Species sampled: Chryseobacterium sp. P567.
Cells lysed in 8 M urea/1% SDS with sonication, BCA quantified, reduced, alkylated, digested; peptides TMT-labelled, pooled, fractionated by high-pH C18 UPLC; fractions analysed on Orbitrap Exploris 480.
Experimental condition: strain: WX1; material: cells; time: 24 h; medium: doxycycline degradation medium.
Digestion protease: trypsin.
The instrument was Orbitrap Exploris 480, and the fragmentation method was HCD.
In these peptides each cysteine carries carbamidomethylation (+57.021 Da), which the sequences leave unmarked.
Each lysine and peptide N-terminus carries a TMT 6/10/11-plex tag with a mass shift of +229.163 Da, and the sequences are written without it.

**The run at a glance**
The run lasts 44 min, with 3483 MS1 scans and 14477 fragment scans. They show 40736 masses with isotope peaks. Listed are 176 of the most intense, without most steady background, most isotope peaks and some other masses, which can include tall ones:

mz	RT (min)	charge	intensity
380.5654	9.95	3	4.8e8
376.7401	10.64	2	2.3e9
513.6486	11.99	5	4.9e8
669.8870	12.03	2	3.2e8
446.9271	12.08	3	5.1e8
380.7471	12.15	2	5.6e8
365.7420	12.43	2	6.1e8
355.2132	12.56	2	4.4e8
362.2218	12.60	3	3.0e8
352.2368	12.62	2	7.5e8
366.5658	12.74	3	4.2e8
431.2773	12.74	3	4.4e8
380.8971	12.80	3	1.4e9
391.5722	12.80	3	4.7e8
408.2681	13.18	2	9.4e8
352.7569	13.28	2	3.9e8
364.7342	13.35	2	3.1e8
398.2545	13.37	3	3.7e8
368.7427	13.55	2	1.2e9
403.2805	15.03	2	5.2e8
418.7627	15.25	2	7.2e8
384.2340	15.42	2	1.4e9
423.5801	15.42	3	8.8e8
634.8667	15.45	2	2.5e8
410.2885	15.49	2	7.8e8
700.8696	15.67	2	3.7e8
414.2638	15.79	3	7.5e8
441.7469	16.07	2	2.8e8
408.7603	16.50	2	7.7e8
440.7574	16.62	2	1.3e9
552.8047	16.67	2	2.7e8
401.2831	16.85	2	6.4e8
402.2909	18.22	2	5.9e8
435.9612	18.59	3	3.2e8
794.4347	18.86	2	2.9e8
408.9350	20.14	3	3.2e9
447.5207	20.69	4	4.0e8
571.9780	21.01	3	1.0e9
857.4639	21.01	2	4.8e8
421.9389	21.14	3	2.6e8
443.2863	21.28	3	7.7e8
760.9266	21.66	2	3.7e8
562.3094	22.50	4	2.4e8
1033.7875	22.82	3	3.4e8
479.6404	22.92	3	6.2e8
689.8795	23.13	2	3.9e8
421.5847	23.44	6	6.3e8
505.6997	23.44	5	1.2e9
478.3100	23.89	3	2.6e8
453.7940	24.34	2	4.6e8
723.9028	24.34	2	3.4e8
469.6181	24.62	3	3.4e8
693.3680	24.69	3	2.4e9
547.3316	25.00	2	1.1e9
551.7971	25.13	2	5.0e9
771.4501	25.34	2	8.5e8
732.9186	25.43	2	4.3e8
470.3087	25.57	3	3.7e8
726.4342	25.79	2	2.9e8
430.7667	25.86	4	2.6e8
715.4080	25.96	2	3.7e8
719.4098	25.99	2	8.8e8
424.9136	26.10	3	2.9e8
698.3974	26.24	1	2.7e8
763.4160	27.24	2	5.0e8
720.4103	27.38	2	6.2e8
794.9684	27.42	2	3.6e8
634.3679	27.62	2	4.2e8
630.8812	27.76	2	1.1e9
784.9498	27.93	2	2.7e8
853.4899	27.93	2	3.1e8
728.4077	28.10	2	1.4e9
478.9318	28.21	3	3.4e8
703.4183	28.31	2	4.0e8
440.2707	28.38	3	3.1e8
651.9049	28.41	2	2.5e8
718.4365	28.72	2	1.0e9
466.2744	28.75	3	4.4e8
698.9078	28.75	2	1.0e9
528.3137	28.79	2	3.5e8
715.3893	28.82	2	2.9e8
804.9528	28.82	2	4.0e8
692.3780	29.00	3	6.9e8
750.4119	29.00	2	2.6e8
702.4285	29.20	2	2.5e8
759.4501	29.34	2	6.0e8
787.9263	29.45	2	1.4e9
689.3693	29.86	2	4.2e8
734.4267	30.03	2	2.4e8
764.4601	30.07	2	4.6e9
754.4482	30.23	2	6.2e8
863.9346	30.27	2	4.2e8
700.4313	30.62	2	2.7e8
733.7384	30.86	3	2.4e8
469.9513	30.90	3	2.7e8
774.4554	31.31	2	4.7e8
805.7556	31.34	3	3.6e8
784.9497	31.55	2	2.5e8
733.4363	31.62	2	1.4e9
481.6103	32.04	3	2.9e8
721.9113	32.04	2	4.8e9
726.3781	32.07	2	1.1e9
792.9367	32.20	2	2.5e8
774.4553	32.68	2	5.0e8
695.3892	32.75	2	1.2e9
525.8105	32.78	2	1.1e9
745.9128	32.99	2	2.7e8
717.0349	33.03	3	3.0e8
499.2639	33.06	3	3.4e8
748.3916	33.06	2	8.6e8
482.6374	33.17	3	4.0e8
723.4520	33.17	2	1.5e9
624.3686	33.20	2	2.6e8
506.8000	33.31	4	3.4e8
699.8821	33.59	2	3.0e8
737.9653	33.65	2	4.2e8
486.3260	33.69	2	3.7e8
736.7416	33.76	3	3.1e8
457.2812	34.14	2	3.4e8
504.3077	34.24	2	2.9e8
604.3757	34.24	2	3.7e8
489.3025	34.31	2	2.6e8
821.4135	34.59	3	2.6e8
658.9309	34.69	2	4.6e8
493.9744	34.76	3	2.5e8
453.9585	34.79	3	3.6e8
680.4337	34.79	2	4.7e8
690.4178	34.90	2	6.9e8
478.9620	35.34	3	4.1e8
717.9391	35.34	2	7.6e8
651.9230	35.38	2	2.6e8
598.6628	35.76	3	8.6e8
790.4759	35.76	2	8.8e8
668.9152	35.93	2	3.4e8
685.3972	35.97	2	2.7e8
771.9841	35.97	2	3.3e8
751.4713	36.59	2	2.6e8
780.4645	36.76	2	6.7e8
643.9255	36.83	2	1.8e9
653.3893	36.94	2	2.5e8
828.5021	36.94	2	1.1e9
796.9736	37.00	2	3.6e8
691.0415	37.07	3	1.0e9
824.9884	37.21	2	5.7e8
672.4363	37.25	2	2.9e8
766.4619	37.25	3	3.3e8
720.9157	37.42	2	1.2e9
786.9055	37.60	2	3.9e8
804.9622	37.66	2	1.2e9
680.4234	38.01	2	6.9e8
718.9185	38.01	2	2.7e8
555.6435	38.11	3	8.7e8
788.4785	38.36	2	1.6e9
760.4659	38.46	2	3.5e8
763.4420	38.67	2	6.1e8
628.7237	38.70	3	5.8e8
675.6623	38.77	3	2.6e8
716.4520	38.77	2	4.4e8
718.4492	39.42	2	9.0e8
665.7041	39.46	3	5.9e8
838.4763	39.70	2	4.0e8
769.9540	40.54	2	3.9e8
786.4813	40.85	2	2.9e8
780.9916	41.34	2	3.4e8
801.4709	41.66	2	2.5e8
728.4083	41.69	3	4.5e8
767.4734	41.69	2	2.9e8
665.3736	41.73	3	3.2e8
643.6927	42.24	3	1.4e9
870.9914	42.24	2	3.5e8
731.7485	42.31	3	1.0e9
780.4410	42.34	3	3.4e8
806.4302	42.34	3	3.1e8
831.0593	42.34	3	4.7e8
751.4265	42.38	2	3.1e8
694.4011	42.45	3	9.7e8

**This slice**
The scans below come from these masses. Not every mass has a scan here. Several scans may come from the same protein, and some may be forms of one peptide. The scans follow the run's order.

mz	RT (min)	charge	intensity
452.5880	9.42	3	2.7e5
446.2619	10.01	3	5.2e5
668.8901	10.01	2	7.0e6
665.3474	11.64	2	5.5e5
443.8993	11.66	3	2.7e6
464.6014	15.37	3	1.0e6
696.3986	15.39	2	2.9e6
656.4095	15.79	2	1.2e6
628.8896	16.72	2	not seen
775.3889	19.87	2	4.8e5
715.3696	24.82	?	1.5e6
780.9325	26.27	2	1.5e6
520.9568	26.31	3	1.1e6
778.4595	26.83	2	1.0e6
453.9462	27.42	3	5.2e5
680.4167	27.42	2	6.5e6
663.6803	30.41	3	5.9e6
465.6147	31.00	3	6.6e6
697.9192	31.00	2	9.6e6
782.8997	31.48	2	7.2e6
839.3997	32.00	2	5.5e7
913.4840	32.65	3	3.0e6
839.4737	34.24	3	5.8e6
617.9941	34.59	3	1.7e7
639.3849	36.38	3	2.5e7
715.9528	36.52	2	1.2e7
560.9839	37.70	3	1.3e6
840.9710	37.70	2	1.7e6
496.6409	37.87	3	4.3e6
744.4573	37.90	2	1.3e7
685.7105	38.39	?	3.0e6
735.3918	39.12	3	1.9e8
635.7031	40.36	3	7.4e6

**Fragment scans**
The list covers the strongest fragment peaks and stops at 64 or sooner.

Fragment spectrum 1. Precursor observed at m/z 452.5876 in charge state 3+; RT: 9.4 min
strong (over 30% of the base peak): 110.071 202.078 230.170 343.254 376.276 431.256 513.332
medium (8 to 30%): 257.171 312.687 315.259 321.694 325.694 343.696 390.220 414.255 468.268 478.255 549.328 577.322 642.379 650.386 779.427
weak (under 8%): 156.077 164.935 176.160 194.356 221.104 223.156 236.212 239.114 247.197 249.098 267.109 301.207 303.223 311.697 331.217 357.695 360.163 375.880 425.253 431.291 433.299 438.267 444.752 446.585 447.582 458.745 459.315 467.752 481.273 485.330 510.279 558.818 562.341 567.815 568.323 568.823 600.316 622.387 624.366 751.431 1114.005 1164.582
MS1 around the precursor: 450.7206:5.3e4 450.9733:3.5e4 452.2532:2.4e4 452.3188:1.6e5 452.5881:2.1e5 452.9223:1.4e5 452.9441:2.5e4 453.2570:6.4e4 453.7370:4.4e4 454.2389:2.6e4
Fragment ions:
376.276 → y1 +K
513.332 → y2 +H
257.171 → y2(2+)
642.379 → y3 +E
321.694 → y3(2+)
779.427 → y4 +H
390.220 → y4(2+)
331.217 → b1 +T
478.255 → b2 +M(+15.99)
577.322 → b3 +V
357.695 → b4(2+) +H
624.366 → y3-H2O
312.687 → y3-H2O(2+)
414.255 → b2-CH4SO
650.386 → b4-CH4SO
303.223 → a1
549.328 → a3
431.256 → precursor-CH4SO(3+)
446.585 → precursor-H2O(3+)
239.114 → internal HE-CO
249.098 → internal HE-H2O
267.109 → internal HE
110.071 → imm H
230.170 → tag ion
Likeliest peptide: TM(+15.99)VHEHK
Chance of being right: 99%

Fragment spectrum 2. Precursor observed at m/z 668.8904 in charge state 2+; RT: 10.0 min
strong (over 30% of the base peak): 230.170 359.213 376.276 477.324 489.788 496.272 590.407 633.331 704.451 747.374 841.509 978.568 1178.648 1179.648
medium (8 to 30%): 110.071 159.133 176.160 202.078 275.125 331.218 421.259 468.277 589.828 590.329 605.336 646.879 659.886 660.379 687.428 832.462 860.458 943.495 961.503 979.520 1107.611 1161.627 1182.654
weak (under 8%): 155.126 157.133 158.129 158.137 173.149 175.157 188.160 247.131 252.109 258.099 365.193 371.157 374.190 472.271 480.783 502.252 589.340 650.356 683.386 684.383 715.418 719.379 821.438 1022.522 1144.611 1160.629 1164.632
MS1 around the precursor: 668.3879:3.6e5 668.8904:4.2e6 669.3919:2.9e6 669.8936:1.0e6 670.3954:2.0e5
Fragment ions:
376.276 → y1 +K
477.324 → y2 +T
590.407 → y3 +I
704.451 → y4 +N
841.509 → y5 +H
421.259 → y5(2+)
978.568 → y6 +H
489.788 → y6(2+)
359.213 → b1 +E
496.272 → b2 +H
633.331 → b3 +H
747.374 → b4 +N
374.190 → b4(2+)
860.458 → b5 +I
961.503 → b6 +T
687.428 → y4-NH3
480.783 → y6-H2O(2+)
943.495 → b6-H2O
331.218 → a1
468.277 → a2
605.336 → a3
719.379 → a4
832.462 → a5
659.886 → precursor-H2O(2+)
660.379 → precursor-NH3(2+)
247.131 → internal HH-CO
252.109 → internal HN
275.125 → internal HH
365.193 → internal HNI
502.252 → internal HHNI
110.071 → imm H
230.170 → tag ion
Likeliest peptide: EHHNITK
Chance of being right: 99%

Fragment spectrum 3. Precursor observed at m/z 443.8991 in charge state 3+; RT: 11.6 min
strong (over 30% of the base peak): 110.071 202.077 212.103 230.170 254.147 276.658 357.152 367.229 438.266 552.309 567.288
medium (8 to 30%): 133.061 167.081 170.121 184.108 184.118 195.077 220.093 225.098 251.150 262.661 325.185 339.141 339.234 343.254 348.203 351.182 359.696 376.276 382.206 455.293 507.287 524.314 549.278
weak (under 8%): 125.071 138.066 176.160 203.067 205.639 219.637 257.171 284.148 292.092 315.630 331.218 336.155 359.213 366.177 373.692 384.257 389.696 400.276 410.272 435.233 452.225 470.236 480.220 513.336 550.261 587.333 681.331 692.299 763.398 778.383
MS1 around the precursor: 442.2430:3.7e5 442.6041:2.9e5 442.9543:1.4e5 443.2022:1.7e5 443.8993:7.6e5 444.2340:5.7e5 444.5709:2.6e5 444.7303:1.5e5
Fragment ions:
133.061 → y1 +N
220.093 → y2 +S
357.152 → y3 +H
470.236 → y4 +L
567.288 → y5 +P
284.148 → y5(2+)
681.331 → y6 +N
778.383 → y7 +P
389.696 → y7(2+)
367.229 → b1 +H
184.118 → b1(2+)
438.266 → b2 +A
219.637 → b2(2+)
552.309 → b3 +N
276.658 → b3(2+)
325.185 → b4(2+) +P
763.398 → b5 +N
382.206 → b5(2+)
203.067 → y2-NH3
339.141 → y3-H2O
452.225 → y4-H2O
549.278 → y5-H2O
550.261 → y5-NH3
373.692 → b5-NH3(2+)
339.234 → a1
410.272 → a2
524.314 → a3
184.108 → internal NP-CO
212.103 → internal NP
225.098 → internal HS
251.150 → internal LH
348.203 → internal PLH
435.233 → internal PLHS
110.071 → imm H
230.170 → tag ion
Likeliest peptide: HANPNPLHSN
Chance of being right: 99%

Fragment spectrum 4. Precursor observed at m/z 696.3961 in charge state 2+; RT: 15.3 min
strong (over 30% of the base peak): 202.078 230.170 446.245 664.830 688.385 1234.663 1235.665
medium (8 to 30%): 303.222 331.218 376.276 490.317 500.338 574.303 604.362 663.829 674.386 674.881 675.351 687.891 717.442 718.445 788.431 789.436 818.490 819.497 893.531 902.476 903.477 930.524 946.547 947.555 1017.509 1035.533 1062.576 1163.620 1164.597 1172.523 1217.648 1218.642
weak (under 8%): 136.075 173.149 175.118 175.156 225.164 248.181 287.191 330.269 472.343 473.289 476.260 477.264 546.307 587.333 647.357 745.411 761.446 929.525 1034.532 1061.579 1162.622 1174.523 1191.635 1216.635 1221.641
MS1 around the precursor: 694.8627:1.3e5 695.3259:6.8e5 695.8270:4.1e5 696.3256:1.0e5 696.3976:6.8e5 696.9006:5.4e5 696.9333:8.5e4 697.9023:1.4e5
Fragment ions:
376.276 → y1 +K
490.317 → y2 +N
604.362 → y3 +N
717.442 → y4 +I
818.490 → y5 +T
946.547 → y6 +Q
1061.579 → y7 +D
331.218 → b1 +T
446.245 → b2 +D
574.303 → b3 +Q
675.351 → b4 +T
788.431 → b5 +I
902.476 → b6 +N
473.289 → y2-NH3
587.333 → y3-NH3
929.525 → y6-NH3
303.222 → a1
546.307 → a3
647.357 → a4
687.891 → precursor-NH3(2+)
230.170 → tag ion
Likeliest peptide: TDQTINNK
Chance of being right: 99%

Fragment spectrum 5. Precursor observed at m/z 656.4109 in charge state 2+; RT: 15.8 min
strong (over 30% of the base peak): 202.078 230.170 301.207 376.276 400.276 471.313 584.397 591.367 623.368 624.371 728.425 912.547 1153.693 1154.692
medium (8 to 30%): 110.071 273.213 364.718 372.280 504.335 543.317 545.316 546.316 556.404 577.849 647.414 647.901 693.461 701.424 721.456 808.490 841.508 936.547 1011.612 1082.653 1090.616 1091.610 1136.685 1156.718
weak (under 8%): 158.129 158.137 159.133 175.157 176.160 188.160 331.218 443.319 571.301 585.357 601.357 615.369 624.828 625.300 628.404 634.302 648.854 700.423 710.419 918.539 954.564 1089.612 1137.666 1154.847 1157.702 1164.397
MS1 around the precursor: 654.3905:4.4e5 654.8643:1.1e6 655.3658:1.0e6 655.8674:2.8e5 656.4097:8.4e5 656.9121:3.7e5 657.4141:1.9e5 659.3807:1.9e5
Fragment ions:
376.276 → y1 +K
504.335 → y2 +Q
591.367 → y3 +S
728.425 → y4 +H
364.718 → y4(2+)
841.508 → y5 +I
912.547 → y6 +A
1011.612 → y7 +V
301.207 → b1 +A
400.276 → b2 +V
471.313 → b3 +A
584.397 → b4 +I
721.456 → b5 +H
808.490 → b6 +S
936.547 → b7 +Q
710.419 → y4-H2O
918.539 → b7-H2O
273.213 → a1
372.280 → a2
443.319 → a3
556.404 → a4
693.461 → a5
647.901 → precursor-NH3(2+)
110.071 → imm H
230.170 → tag ion
Likeliest peptide: AVAIHSQK
Chance of being right: 99%

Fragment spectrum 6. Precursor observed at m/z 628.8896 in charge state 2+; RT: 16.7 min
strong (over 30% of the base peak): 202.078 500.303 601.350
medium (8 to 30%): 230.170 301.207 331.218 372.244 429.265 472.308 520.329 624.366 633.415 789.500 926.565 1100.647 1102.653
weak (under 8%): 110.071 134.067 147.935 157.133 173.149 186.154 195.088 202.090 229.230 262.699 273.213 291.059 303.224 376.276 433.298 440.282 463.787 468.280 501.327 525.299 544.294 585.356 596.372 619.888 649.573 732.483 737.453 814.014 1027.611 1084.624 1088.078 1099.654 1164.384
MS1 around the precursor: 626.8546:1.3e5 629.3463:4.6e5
Fragment ions:
376.276 → y1 +K
433.298 → y2 +G
520.329 → y3 +S
633.415 → y4 +L
732.483 → y5 +V
789.500 → y6 +G
926.565 → y7 +H
463.787 → y7(2+)
331.218 → b1 +T
468.280 → b2 +H
525.299 → b3 +G
624.366 → b4 +V
737.453 → b5 +L
303.224 → a1
440.282 → a2
596.372 → a4
619.888 → precursor-H2O(2+)
110.071 → imm H
230.170 → tag ion
Likeliest peptide: THGVLSGK
Chance of being right: 99%

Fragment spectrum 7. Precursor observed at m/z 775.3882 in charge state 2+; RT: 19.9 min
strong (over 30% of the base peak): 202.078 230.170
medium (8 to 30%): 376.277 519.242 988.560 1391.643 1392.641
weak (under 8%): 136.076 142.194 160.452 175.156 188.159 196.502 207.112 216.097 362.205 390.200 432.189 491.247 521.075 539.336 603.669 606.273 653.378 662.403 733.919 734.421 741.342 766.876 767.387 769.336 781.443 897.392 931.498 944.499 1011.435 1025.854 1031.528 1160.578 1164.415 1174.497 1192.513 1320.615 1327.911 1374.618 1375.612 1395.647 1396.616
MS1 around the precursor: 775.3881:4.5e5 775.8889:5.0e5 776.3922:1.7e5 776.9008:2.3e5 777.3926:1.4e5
Fragment ions:
376.277 → y1 +K
539.336 → y2 +Y
653.378 → y3 +N
781.443 → y4 +Q
944.499 → y5 +Y
1031.528 → y6 +S
1160.578 → y7 +E
390.200 → b1 +C
519.242 → b2 +E
606.273 → b3 +S
769.336 → b4 +Y
897.392 → b5 +Q
1011.435 → b6 +N
1174.497 → b7 +Y
362.205 → a1
491.247 → a2
741.342 → a4
766.876 → precursor-NH3(2+)
136.076 → imm Y
230.170 → tag ion
Likeliest peptide: CESYQNYK
Chance of being right: 99%

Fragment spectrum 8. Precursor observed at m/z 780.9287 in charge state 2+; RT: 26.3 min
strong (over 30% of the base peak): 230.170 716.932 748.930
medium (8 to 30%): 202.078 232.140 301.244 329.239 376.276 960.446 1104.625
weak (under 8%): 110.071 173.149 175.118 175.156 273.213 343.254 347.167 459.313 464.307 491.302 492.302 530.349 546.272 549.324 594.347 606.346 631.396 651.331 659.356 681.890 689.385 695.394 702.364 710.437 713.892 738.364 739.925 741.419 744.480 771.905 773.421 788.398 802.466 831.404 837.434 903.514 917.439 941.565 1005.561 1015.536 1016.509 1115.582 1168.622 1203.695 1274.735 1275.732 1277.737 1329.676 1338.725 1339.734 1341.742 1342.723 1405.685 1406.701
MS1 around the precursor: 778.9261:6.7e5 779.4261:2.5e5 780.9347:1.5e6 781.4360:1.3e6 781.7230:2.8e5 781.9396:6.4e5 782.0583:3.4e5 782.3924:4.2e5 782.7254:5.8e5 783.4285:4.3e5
Fragment ions:
376.276 → y1 +K
594.347 → y3 +AM(+15.99)
695.394 → y4 +T
329.239 → b1 +V
492.302 → b2 +Y
549.324 → b3 +G
606.346 → b4 +G
459.313 → y2-CH4SO
530.349 → y3-CH4SO
631.396 → y4-CH4SO
744.480 → y5-CH4SO
1005.561 → y8-CH4SO
1168.622 → y9-CH4SO
689.385 → b5-CH4SO
802.466 → b6-CH4SO
903.514 → b7-CH4SO
301.244 → a1
464.307 → a2
748.930 → precursor-CH4SO(2+)
230.170 → tag ion
Likeliest peptide: VYGGM(+15.99)LTAM(+15.99)K
Chance of being right: 90%

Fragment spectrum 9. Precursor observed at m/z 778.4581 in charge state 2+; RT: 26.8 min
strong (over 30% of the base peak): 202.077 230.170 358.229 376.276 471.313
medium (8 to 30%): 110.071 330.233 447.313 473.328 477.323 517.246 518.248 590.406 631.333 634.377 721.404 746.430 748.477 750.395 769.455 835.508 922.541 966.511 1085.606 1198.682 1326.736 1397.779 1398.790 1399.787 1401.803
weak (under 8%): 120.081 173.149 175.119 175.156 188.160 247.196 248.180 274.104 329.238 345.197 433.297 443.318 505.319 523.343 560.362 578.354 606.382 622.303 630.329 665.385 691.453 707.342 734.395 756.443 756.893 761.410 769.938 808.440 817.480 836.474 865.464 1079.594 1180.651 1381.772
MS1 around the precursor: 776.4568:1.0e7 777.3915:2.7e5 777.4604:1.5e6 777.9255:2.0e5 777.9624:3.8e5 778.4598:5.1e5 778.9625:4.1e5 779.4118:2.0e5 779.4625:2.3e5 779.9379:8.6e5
Fragment ions:
376.276 → y1 +K
477.323 → y2 +T
590.406 → y3 +L
691.453 → y4 +T
748.477 → y5 +G
835.508 → y6 +S
922.541 → y7 +S
1085.606 → y8 +Y
1198.682 → y9 +L
358.229 → b1 +Q
471.313 → b2 +L
634.377 → b3 +Y
721.404 → b4 +S
808.440 → b5 +S
865.464 → b6 +G
966.511 → b7 +T
1079.594 → b8 +L
1180.651 → b9 +T
330.233 → a1
443.318 → a2
606.382 → a3
769.455 → precursor-H2O(2+)
769.938 → precursor-NH3(2+)
230.170 → tag ion
Likeliest peptide: QLYSSGTLTK
Chance of being right: 99%

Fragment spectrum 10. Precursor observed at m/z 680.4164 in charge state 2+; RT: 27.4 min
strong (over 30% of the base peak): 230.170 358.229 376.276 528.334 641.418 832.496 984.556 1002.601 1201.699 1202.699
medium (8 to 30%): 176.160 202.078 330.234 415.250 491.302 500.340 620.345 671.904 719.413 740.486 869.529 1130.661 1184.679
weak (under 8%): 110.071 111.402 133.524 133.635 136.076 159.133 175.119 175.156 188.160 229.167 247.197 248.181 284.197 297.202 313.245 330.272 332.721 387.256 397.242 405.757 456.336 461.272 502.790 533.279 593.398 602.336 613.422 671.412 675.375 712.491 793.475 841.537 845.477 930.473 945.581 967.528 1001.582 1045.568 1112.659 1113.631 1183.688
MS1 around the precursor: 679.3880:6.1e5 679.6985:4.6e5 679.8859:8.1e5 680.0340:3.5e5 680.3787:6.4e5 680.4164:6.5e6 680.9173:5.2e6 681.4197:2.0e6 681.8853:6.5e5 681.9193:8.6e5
Fragment ions:
376.276 → y1 +K
491.302 → y2 +D
620.345 → y3 +E
719.413 → y4 +V
832.496 → y5 +L
945.581 → y6 +I
1002.601 → y7 +G
358.229 → b1 +Q
415.250 → b2 +G
528.334 → b3 +I
641.418 → b4 +L
740.486 → b5 +V
869.529 → b6 +E
984.556 → b7 +D
602.336 → y3-H2O
397.242 → b2-H2O
967.528 → b7-NH3
330.234 → a1
387.256 → a2
500.340 → a3
613.422 → a4
712.491 → a5
841.537 → a6
671.412 → precursor-H2O(2+)
671.904 → precursor-NH3(2+)
284.197 → internal GIL
230.170 → tag ion
Likeliest peptide: QGILVEDK
Chance of being right: 99%

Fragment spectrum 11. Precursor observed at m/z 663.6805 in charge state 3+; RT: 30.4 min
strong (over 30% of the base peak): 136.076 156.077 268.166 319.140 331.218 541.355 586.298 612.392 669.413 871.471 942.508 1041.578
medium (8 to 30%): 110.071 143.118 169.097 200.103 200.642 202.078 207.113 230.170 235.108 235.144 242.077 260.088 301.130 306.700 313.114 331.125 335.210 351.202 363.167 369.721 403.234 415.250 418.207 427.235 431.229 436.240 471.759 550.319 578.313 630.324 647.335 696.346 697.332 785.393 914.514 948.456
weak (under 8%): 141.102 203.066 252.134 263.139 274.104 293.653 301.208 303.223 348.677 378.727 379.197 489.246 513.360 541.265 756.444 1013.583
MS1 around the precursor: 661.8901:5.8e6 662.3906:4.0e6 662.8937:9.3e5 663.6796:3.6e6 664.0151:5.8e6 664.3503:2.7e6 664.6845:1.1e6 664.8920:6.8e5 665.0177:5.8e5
Fragment ions:
156.077 → y1 +H
319.140 → y2 +Y
418.207 → y3 +V
489.246 → y4 +A
586.298 → y5 +P
293.653 → y5(2+)
785.393 → y7 +AQ
948.456 → y8 +Y
331.218 → b1 +T
541.355 → b3 +PL
612.392 → b4 +A
669.413 → b5 +G
756.444 → b6 +S
871.471 → b7 +D
942.508 → b8 +A
1041.578 → b9 +V
301.130 → y2-H2O
697.332 → y6-NH3
303.223 → a1
513.360 → a3
914.514 → a8
1013.583 → a9
141.102 → internal PA-CO
169.097 → internal PA
200.103 → internal AQ
203.066 → internal SD
207.113 → internal YA-CO
235.108 → internal YA
235.144 → internal VY-CO
242.077 → internal GSD-H2O
260.088 → internal GSD
263.139 → internal VY
268.166 → internal PAV
274.104 → internal SDA
331.125 → internal AGSD
363.167 → internal YAQ
431.229 → internal PAVY
541.265 → internal PLAGSD
110.071 → imm H
136.076 → imm Y
230.170 → tag ion
Likeliest peptide: TPLAGSDAVYAQPAVYH
Chance of being right: 99%

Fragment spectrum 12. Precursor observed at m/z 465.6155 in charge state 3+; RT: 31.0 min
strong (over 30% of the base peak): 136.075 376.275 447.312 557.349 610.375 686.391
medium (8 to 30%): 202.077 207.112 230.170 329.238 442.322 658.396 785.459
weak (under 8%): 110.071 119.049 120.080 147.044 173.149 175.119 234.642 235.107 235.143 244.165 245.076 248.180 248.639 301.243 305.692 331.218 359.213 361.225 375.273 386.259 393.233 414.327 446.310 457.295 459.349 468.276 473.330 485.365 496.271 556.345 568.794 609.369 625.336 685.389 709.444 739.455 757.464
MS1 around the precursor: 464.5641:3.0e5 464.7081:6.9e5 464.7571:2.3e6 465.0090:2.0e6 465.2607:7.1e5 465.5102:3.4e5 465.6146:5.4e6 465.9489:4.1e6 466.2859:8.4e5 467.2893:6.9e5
Fragment ions:
376.275 → y1 +K
447.312 → y2 +A
610.375 → y3 +Y
305.692 → y3(2+)
709.444 → y4 +V
329.238 → b1 +V
442.322 → b2 +I
557.349 → b3 +D
686.391 → b4 +E
785.459 → b5 +V
301.243 → a1
414.327 → a2
658.396 → a4
757.464 → a5
207.112 → internal YA-CO
235.107 → internal YA
245.076 → internal DE
136.075 → imm Y
230.170 → tag ion
Likeliest peptide: VIDEVYAK
Chance of being right: 99%

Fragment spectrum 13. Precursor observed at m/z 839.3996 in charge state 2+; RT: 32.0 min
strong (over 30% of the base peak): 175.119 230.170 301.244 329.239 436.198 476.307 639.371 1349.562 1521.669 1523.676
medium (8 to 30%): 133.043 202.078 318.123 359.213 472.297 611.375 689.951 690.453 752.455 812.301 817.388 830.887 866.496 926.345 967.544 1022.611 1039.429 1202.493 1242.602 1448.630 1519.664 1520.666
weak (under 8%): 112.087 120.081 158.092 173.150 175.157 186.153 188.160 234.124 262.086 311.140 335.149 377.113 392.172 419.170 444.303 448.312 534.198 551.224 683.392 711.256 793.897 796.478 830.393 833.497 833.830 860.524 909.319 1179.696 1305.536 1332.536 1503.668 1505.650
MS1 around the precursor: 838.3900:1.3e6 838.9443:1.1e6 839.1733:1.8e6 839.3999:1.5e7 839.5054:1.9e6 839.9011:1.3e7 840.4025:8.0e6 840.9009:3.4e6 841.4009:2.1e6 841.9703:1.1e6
Fragment ions:
175.119 → y1 +R
335.149 → y2 +C
436.198 → y3 +T
551.224 → y4 +D
711.256 → y5 +C
812.301 → y6 +T
926.345 → y7 +N
1039.429 → y8 +L
1202.493 → y9 +Y
1349.562 → y10 +F
329.239 → b1 +V
476.307 → b2 +F
639.371 → b3 +Y
752.455 → b4 +L
866.496 → b5 +N
967.544 → b6 +T
1242.602 → b8 +CD
158.092 → y1-NH3
318.123 → y2-NH3
419.170 → y3-NH3
534.198 → y4-NH3
909.319 → y7-NH3
1332.536 → y10-NH3
301.244 → a1
448.312 → a2
611.375 → a3
830.393 → precursor-H2O(2+)
830.887 → precursor-NH3(2+)
262.086 → internal TC
311.140 → internal FY
377.113 → internal TCD
112.087 → imm R-NH3
120.081 → imm F
133.043 → imm C(cam)
230.170 → tag ion
Likeliest peptide: VFYLNTCDTCR
Chance of being right: 99%

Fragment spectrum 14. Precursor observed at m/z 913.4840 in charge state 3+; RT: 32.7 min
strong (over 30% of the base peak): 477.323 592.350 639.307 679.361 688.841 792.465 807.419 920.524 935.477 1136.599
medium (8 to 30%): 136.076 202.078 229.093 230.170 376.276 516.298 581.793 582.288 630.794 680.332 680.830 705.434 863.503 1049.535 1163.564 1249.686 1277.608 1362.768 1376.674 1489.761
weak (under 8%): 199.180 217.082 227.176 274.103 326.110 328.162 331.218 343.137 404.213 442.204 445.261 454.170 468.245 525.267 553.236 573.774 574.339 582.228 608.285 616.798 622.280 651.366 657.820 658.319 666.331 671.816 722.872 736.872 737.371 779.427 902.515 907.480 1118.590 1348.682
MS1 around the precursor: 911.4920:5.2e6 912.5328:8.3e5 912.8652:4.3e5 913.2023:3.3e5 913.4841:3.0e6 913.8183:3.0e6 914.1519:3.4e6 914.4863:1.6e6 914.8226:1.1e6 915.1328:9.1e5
Fragment ions:
376.276 → y1 +K
477.323 → y2 +T
592.350 → y3 +D
705.434 → y4 +I
792.465 → y5 +S
863.503 → y6 +A
920.524 → y7 +G
1136.599 → y9 +SE
1249.686 → y10 +L
1362.768 → y11 +L
331.218 → b1 +T
445.261 → b2 +N
516.298 → b3 +A
679.361 → b4 +Y
807.419 → b5 +Q
935.477 → b6 +Q
1163.564 → b8 +NN
1277.608 → b9 +N
1376.674 → b10 +V
1489.761 → b11 +L
574.339 → y3-H2O
902.515 → y7-H2O
1118.590 → y9-H2O
651.366 → a4
779.427 → a5
1348.682 → a10
907.480 → precursor-H2O(3+)
199.180 → internal LL-CO
217.082 → internal SE
227.176 → internal LL
229.093 → internal NN
274.103 → internal SEG
328.162 → internal NNV
343.137 → internal NNN
442.204 → internal NNNV
136.076 → imm Y
230.170 → tag ion
Likeliest peptide: TNAYQQNNNVLLSEGASIDTK
Chance of being right: 99%

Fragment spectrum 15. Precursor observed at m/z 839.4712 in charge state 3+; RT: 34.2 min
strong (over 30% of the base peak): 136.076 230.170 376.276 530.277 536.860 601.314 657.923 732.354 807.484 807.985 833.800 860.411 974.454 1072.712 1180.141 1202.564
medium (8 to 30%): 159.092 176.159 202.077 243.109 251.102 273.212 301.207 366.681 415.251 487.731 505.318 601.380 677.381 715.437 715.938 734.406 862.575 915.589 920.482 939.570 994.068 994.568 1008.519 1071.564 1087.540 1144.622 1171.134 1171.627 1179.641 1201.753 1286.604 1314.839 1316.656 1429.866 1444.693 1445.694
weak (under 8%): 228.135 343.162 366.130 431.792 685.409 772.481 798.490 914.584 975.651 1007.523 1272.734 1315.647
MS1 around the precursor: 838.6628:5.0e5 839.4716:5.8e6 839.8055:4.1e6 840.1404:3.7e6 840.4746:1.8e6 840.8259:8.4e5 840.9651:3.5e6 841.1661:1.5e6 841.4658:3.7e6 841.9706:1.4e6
Fragment ions:
376.276 → y1 +K
505.318 → y2 +E
862.575 → y3 +K
431.792 → y3(2+)
975.651 → y4 +L
1072.712 → y5 +P
536.860 → y5(2+)
1201.753 → y6 +E
601.380 → y6(2+)
1314.839 → y7 +I
657.923 → y7(2+)
1429.866 → y8 +D
715.437 → y8(2+)
994.068 → y13(2+)
301.207 → b1 +A
415.251 → b2 +N
530.277 → b3 +D
601.314 → b4 +A
732.354 → b5 +M
860.411 → b6 +Q
974.454 → b7 +N
1087.540 → b8 +I
1202.564 → b9 +D
1315.647 → b10 +I
1444.693 → b11 +E
273.212 → a1
833.800 → precursor-NH3(3+)
228.135 → internal NI
243.109 → internal QN
343.162 → internal NID
230.170 → tag ion
715.938 → y8(2+) M+1
994.568 → y13(2+) M+1
1316.656 → b10 M+1
1445.694 → b11 M+1
Likeliest peptide: ANDAMQNIDIEPLKEK
Chance of being right: 99%

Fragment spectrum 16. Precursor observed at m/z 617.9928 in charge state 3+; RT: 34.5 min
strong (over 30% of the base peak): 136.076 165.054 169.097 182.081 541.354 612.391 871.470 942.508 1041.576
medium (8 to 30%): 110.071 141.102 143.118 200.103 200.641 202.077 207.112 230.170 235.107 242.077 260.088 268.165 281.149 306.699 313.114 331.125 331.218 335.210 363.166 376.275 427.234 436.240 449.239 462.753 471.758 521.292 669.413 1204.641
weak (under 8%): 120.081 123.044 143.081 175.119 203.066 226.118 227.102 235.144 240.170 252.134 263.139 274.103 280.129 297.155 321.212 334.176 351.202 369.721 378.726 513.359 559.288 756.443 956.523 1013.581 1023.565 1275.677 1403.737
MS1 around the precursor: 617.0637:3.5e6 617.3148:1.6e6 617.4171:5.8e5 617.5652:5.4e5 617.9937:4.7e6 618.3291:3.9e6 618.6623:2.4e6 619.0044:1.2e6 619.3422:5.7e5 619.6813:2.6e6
Relative to scan 11, the neutral mass is about 137.06 Da lighter. Shared peaks include that scan's b1, b3, b4, b5, b6, b7, b8 and b9. Shifted by that mass: scan 11's y2 to 182.081 (y1 here), y3 to 281.149 (y2 here), y5 to 449.239 (y4 here).
Fragment ions:
182.081 → y1 +Y
281.149 → y2 +V
449.239 → y4 +PA
331.218 → b1 +T
541.354 → b3 +PL
612.391 → b4 +A
669.413 → b5 +G
756.443 → b6 +S
871.470 → b7 +D
942.508 → b8 +A
1041.576 → b9 +V
1204.641 → b10 +Y
1275.677 → b11 +A
1403.737 → b12 +Q
263.139 → y2-H2O
334.176 → y3-H2O
1023.565 → b9-H2O
513.359 → a3
1013.581 → a9
141.102 → internal PA-CO
169.097 → internal PA
200.103 → internal AQ
203.066 → internal SD
207.112 → internal YA-CO
226.118 → internal QP
235.107 → internal YA
242.077 → internal GSD-H2O
260.088 → internal GSD
268.165 → internal PAV
274.103 → internal SDA
297.155 → internal AQP
331.125 → internal AGSD
363.166 → internal YAQ
136.076 → imm Y
230.170 → tag ion
Likeliest peptide: TPLAGSDAVYAQPAVY
Chance of being right: 99%

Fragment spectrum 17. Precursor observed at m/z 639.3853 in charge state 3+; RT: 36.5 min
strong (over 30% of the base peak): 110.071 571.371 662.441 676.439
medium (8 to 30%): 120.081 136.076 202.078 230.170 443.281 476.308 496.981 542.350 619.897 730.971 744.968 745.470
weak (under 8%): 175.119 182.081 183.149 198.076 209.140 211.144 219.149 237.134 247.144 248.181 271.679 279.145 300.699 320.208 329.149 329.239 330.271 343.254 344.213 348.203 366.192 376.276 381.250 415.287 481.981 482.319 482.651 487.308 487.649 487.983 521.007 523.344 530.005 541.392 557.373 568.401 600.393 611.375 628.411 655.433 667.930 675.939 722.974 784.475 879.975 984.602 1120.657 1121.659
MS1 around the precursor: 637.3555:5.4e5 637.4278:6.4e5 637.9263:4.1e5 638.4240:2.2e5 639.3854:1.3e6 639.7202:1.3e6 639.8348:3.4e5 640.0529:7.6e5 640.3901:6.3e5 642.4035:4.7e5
Fragment ions:
182.081 → y1 +Y
329.149 → y2 +F
344.213 → b1 +N
443.281 → b2 +V
542.350 → b3 +V
655.433 → b4 +I
784.475 → b5 +E
571.371 → b6(2+) +K
619.897 → b7(2+) +P
676.439 → b8(2+) +I
744.968 → b9(2+) +H
667.930 → b8-NH3(2+)
415.287 → a2
183.149 → internal PI-CO
209.140 → internal HV-CO
211.144 → internal PI
219.149 → internal VF-CO
237.134 → internal HV
247.144 → internal VF
348.203 → internal PIH
487.308 → internal EK
568.401 → internal KPI
600.393 → internal IEK
110.071 → imm H
120.081 → imm F
136.076 → imm Y
230.170 → tag ion
745.470 → b9(2+) M+1
Likeliest peptide: NVVIEKPIHVFY
Chance of being right: 99%

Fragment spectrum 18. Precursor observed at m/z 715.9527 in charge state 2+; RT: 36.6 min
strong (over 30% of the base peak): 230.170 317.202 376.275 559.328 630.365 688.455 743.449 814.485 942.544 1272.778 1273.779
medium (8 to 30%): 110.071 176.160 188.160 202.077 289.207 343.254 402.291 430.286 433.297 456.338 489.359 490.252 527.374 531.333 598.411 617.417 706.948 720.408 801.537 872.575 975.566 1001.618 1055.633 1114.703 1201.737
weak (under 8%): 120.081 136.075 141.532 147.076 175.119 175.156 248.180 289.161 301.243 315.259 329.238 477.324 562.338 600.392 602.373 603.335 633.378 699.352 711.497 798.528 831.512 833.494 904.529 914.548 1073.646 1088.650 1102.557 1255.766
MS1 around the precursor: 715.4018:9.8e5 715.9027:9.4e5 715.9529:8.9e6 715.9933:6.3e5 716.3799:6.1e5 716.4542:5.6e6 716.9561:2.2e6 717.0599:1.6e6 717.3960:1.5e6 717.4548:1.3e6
Fragment ions:
376.275 → y1 +K
489.359 → y2 +L
617.417 → y3 +Q
688.455 → y4 +A
801.537 → y5 +L
872.575 → y6 +A
1001.618 → y7 +E
1114.703 → y8 +I
317.202 → b1 +S
430.286 → b2 +I
559.328 → b3 +E
630.365 → b4 +A
743.449 → b5 +L
814.485 → b6 +A
942.544 → b7 +Q
1055.633 → b8 +L
600.392 → y3-NH3
289.207 → a1
402.291 → a2
531.333 → a3
602.373 → a4
914.548 → a7
706.948 → precursor-H2O(2+)
230.170 → tag ion
Likeliest peptide: SIEALAQLK
Chance of being right: 99%

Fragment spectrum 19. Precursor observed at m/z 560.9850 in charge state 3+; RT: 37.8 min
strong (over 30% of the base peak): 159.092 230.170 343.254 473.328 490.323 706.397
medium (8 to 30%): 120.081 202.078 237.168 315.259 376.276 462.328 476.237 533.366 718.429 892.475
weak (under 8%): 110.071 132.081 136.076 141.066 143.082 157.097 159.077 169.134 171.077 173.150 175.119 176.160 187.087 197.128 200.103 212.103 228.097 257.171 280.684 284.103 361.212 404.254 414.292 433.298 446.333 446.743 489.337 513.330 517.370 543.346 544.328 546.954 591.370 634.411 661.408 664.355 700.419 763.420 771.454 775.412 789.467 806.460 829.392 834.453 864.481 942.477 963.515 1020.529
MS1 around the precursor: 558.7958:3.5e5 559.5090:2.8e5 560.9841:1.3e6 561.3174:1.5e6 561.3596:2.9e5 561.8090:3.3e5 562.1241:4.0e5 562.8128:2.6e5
Fragment ions:
376.276 → y1 +K
473.328 → y2 +P
237.168 → y2(2+)
280.684 → y3(2+) +S
661.408 → y4 +T
718.429 → y5 +G
789.467 → y6 +A
343.254 → b1 +I
490.323 → b2 +F
591.370 → b3 +T
706.397 → b4 +D
892.475 → b5 +W
963.515 → b6 +A
1020.529 → b7 +G
700.419 → y5-H2O
771.454 → y6-H2O
315.259 → a1
462.328 → a2
864.481 → a5
141.066 → internal GT-H2O
159.077 → internal GT
120.081 → imm F
159.092 → imm W
230.170 → tag ion
Likeliest peptide: IFTDWAGTSPK
Chance of being right: 99%

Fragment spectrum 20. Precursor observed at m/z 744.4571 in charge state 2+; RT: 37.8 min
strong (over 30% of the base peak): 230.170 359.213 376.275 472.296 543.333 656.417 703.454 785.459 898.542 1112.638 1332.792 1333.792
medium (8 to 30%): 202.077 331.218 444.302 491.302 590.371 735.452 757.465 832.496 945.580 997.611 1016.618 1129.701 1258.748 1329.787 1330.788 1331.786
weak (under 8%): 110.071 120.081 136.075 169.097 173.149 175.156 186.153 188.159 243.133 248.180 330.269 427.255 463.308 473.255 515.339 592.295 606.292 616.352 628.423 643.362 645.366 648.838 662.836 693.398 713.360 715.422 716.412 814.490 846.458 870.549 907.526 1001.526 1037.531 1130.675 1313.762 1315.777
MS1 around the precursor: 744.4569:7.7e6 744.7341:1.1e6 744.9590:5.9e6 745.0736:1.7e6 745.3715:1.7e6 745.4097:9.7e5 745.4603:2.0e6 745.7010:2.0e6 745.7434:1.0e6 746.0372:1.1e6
Fragment ions:
376.275 → y1 +K
491.302 → y2 +D
590.371 → y3 +V
703.454 → y4 +I
832.496 → y5 +E
945.580 → y6 +I
1016.618 → y7 +A
1129.701 → y8 +L
359.213 → b1 +E
472.296 → b2 +L
543.333 → b3 +A
656.417 → b4 +I
785.459 → b5 +E
898.542 → b6 +I
997.611 → b7 +V
1112.638 → b8 +D
814.490 → y5-H2O
331.218 → a1
444.302 → a2
515.339 → a3
628.423 → a4
757.465 → a5
870.549 → a6
735.452 → precursor-H2O(2+)
243.133 → internal IE
427.255 → internal LAIE
230.170 → tag ion
Likeliest peptide: ELAIEIVDK
Chance of being right: 99%

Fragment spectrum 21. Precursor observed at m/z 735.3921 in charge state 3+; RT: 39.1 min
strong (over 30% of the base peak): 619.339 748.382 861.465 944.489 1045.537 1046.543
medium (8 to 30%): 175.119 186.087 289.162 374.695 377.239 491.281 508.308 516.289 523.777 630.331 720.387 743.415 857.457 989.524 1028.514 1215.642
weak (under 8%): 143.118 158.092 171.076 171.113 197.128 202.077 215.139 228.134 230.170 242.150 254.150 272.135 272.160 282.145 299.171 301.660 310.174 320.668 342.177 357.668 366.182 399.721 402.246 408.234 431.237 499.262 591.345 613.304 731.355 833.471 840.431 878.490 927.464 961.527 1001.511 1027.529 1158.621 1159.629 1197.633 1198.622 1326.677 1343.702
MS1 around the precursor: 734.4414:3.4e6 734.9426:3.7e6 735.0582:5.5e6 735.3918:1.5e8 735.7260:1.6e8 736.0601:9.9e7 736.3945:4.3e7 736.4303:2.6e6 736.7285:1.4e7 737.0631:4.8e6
Fragment ions:
175.119 → y1 +R
289.162 → y2 +N
402.246 → y3 +L
516.289 → y4 +N
630.331 → y5 +N
743.415 → y6 +L
857.457 → y7 +N
944.489 → y8 +S
1045.537 → y9 +T
1158.621 → y10 +L
1215.642 → y11 +G
1343.702 → y12 +Q
377.239 → b1 +F
491.281 → b2 +N
619.339 → b3 +Q
748.382 → b4 +E
861.465 → b5 +L
989.524 → b6 +Q
1046.543 → b7 +G
1159.629 → b8 +L
158.092 → y1-NH3
272.135 → y2-NH3
499.262 → y4-NH3
613.304 → y5-NH3
840.431 → y7-NH3
927.464 → y8-NH3
1027.529 → y9-H2O
1028.514 → y9-NH3
1197.633 → y11-H2O
1198.622 → y11-NH3
1326.677 → y12-NH3
720.387 → y13-NH3(2+)
731.355 → b4-NH3
591.345 → a3
833.471 → a5
961.527 → a6
143.118 → internal GL-CO
171.113 → internal GL
186.087 → internal QG
197.128 → internal LT-H2O
215.139 → internal LT
228.134 → internal NL
242.150 → internal LQ
254.150 → internal GLT-H2O
272.160 → internal GLT
299.171 → internal LQG
342.177 → internal NLN
230.170 → tag ion
Likeliest peptide: FNQELQGLTSNLNNLNR
Chance of being right: 99%

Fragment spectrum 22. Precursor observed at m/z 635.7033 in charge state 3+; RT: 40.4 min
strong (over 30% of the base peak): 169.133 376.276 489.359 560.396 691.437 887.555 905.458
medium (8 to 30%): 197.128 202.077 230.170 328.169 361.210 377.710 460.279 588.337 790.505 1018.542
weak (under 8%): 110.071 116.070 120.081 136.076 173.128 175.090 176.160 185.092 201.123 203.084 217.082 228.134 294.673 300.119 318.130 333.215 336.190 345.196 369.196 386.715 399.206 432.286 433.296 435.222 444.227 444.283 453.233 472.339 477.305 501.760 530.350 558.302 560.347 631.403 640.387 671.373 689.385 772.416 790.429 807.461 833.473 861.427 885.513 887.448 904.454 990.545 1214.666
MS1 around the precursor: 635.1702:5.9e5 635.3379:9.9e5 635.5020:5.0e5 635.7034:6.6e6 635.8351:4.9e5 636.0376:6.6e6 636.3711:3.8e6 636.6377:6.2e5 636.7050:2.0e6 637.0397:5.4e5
Fragment ions:
376.276 → y1 +K
489.359 → y2 +L
560.396 → y3 +A
691.437 → y4 +M
790.505 → y5 +V
887.555 → y6 +P
444.283 → y6(2+)
361.210 → b1 +M
460.279 → b2 +V
588.337 → b3 +Q
689.385 → b4 +T
790.429 → b5 +T
905.458 → b6 +D
1018.542 → b7 +I
1214.666 → b9 +PV
671.373 → b4-H2O
772.416 → b5-H2O
887.448 → b6-H2O
333.215 → a1
432.286 → a2
560.347 → a3
990.545 → a7
169.133 → internal PV-CO
175.090 → internal MA-CO
197.128 → internal PV
203.084 → internal MA
217.082 → internal TD
228.134 → internal VQ
300.119 → internal TTD-H2O
318.130 → internal TTD
328.169 → internal PVM
399.206 → internal PVMA
230.170 → tag ion
Likeliest peptide: MVQTTDIPVMALK
Chance of being right: 99%

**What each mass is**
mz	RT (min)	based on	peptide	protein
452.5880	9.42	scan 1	TM(+15.99)VHEHK	ribose-phosphate diphosphokinase (A0A1Z3W6P0)
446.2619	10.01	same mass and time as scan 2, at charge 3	EHHNITK	sufD
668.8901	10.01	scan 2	EHHNITK	sufD
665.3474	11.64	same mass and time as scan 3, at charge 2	HANPNPLHSN	gldL
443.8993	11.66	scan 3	HANPNPLHSN	gldL
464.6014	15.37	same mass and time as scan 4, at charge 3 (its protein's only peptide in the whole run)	TDQTINNK	T9SS type A sorting domain-containing protein (A0A411DJ75) (rests on one peptide)
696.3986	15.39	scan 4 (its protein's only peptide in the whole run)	TDQTINNK	T9SS type A sorting domain-containing protein (A0A411DJ75) (rests on one peptide)
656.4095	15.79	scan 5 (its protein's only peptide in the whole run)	AVAIHSQK	DEAD/DEAH box helicase (A0A411DMS4) (rests on one peptide)
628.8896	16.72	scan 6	THGVLSGK	ribose-phosphate diphosphokinase (A0A1Z3W6P0)
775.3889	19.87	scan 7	CESYQNYK	sufD
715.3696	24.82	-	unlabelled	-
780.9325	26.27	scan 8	VYGGM(+15.99)LTAM(+15.99)K	gldL
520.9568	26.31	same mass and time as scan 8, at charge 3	VYGGM(+15.99)LTAM(+15.99)K	gldL
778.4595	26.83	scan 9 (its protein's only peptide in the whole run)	QLYSSGTLTK	Bacterial toxin 23 domain-containing protein (A0A411DNN4) (rests on one peptide)
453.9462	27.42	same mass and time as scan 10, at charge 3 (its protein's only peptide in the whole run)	QGILVEDK	Lipoprotein (A0A411DKS1) (rests on one peptide)
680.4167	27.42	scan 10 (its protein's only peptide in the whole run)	QGILVEDK	Lipoprotein (A0A411DKS1) (rests on one peptide)
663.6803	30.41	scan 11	TPLAGSDAVYAQPAVYH	Biotin carboxyl carrier protein of acetyl-CoA carboxylase (A0A0N0ZSQ7)
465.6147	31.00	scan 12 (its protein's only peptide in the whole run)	VIDEVYAK	Phosphoenolpyruvate carboxylase (A0A411DM15) (rests on one peptide)
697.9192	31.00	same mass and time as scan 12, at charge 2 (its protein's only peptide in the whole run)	VIDEVYAK	Phosphoenolpyruvate carboxylase (A0A411DM15) (rests on one peptide)
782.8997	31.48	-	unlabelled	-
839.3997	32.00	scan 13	VFYLNTCDTCR	Arsenate reductase (A0A0N0IXK7)
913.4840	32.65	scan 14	TNAYQQNNNVLLSEGASIDTK	sufD
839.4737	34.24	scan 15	ANDAMQNIDIEPLKEK	sufD
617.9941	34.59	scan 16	TPLAGSDAVYAQPAVY	Biotin carboxyl carrier protein of acetyl-CoA carboxylase (A0A0N0ZSQ7)
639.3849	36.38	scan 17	NVVIEKPIHVFY	sufD
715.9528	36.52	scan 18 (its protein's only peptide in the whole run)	SIEALAQLK	Phage-shock protein (A0A0N0IVF9) (rests on one peptide)
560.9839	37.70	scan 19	IFTDWAGTSPK	methylated-DNA--[protein]-cysteine S-methyltransferase (A0AAD0YTN8)
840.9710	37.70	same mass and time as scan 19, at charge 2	IFTDWAGTSPK	methylated-DNA--[protein]-cysteine S-methyltransferase (A0AAD0YTN8)
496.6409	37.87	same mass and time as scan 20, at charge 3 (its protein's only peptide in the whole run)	ELAIEIVDK	rpiB (rests on one peptide)
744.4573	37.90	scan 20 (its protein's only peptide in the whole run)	ELAIEIVDK	rpiB (rests on one peptide)
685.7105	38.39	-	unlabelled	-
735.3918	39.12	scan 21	FNQELQGLTSNLNNLNR	gldL
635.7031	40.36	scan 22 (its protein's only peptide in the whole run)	MVQTTDIPVMALK	Iron-regulated ABC transporter permease protein SufD (A0A1N7PRB8) (rests on one peptide)

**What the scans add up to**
- Scans 1 and 6: 2 peptides of ribose-phosphate diphosphokinase (EG352_15785, A0A1Z3W6P0, Chryseobacterium indologenes). These scans cover residues 248-255 and 298-304 of its 312 residues.
- Scans 2, 7, 14, 15 and 17: 5 peptides of Fe-S cluster assembly protein SufD (sufD, A0A411DU65, Chryseobacterium indologenes). These scans cover residues 66-72, 158-169, 306-313, 337-357 and 405-420 of its 435 residues.
- Scans 3, 8 and 21: 3 peptides of Gliding motility protein GldL (gldL, A0A1Z3W8F2, Chryseobacterium indologenes). These scans cover residues 80-89 and 203-229 of its 230 residues.
- Scans 11 and 16: 2 peptides of Biotin carboxyl carrier protein of acetyl-CoA carboxylase (AOB46_19310, A0A0N0ZSQ7, Chryseobacterium indologenes). These scans cover residues 34-50 of its 161 residues.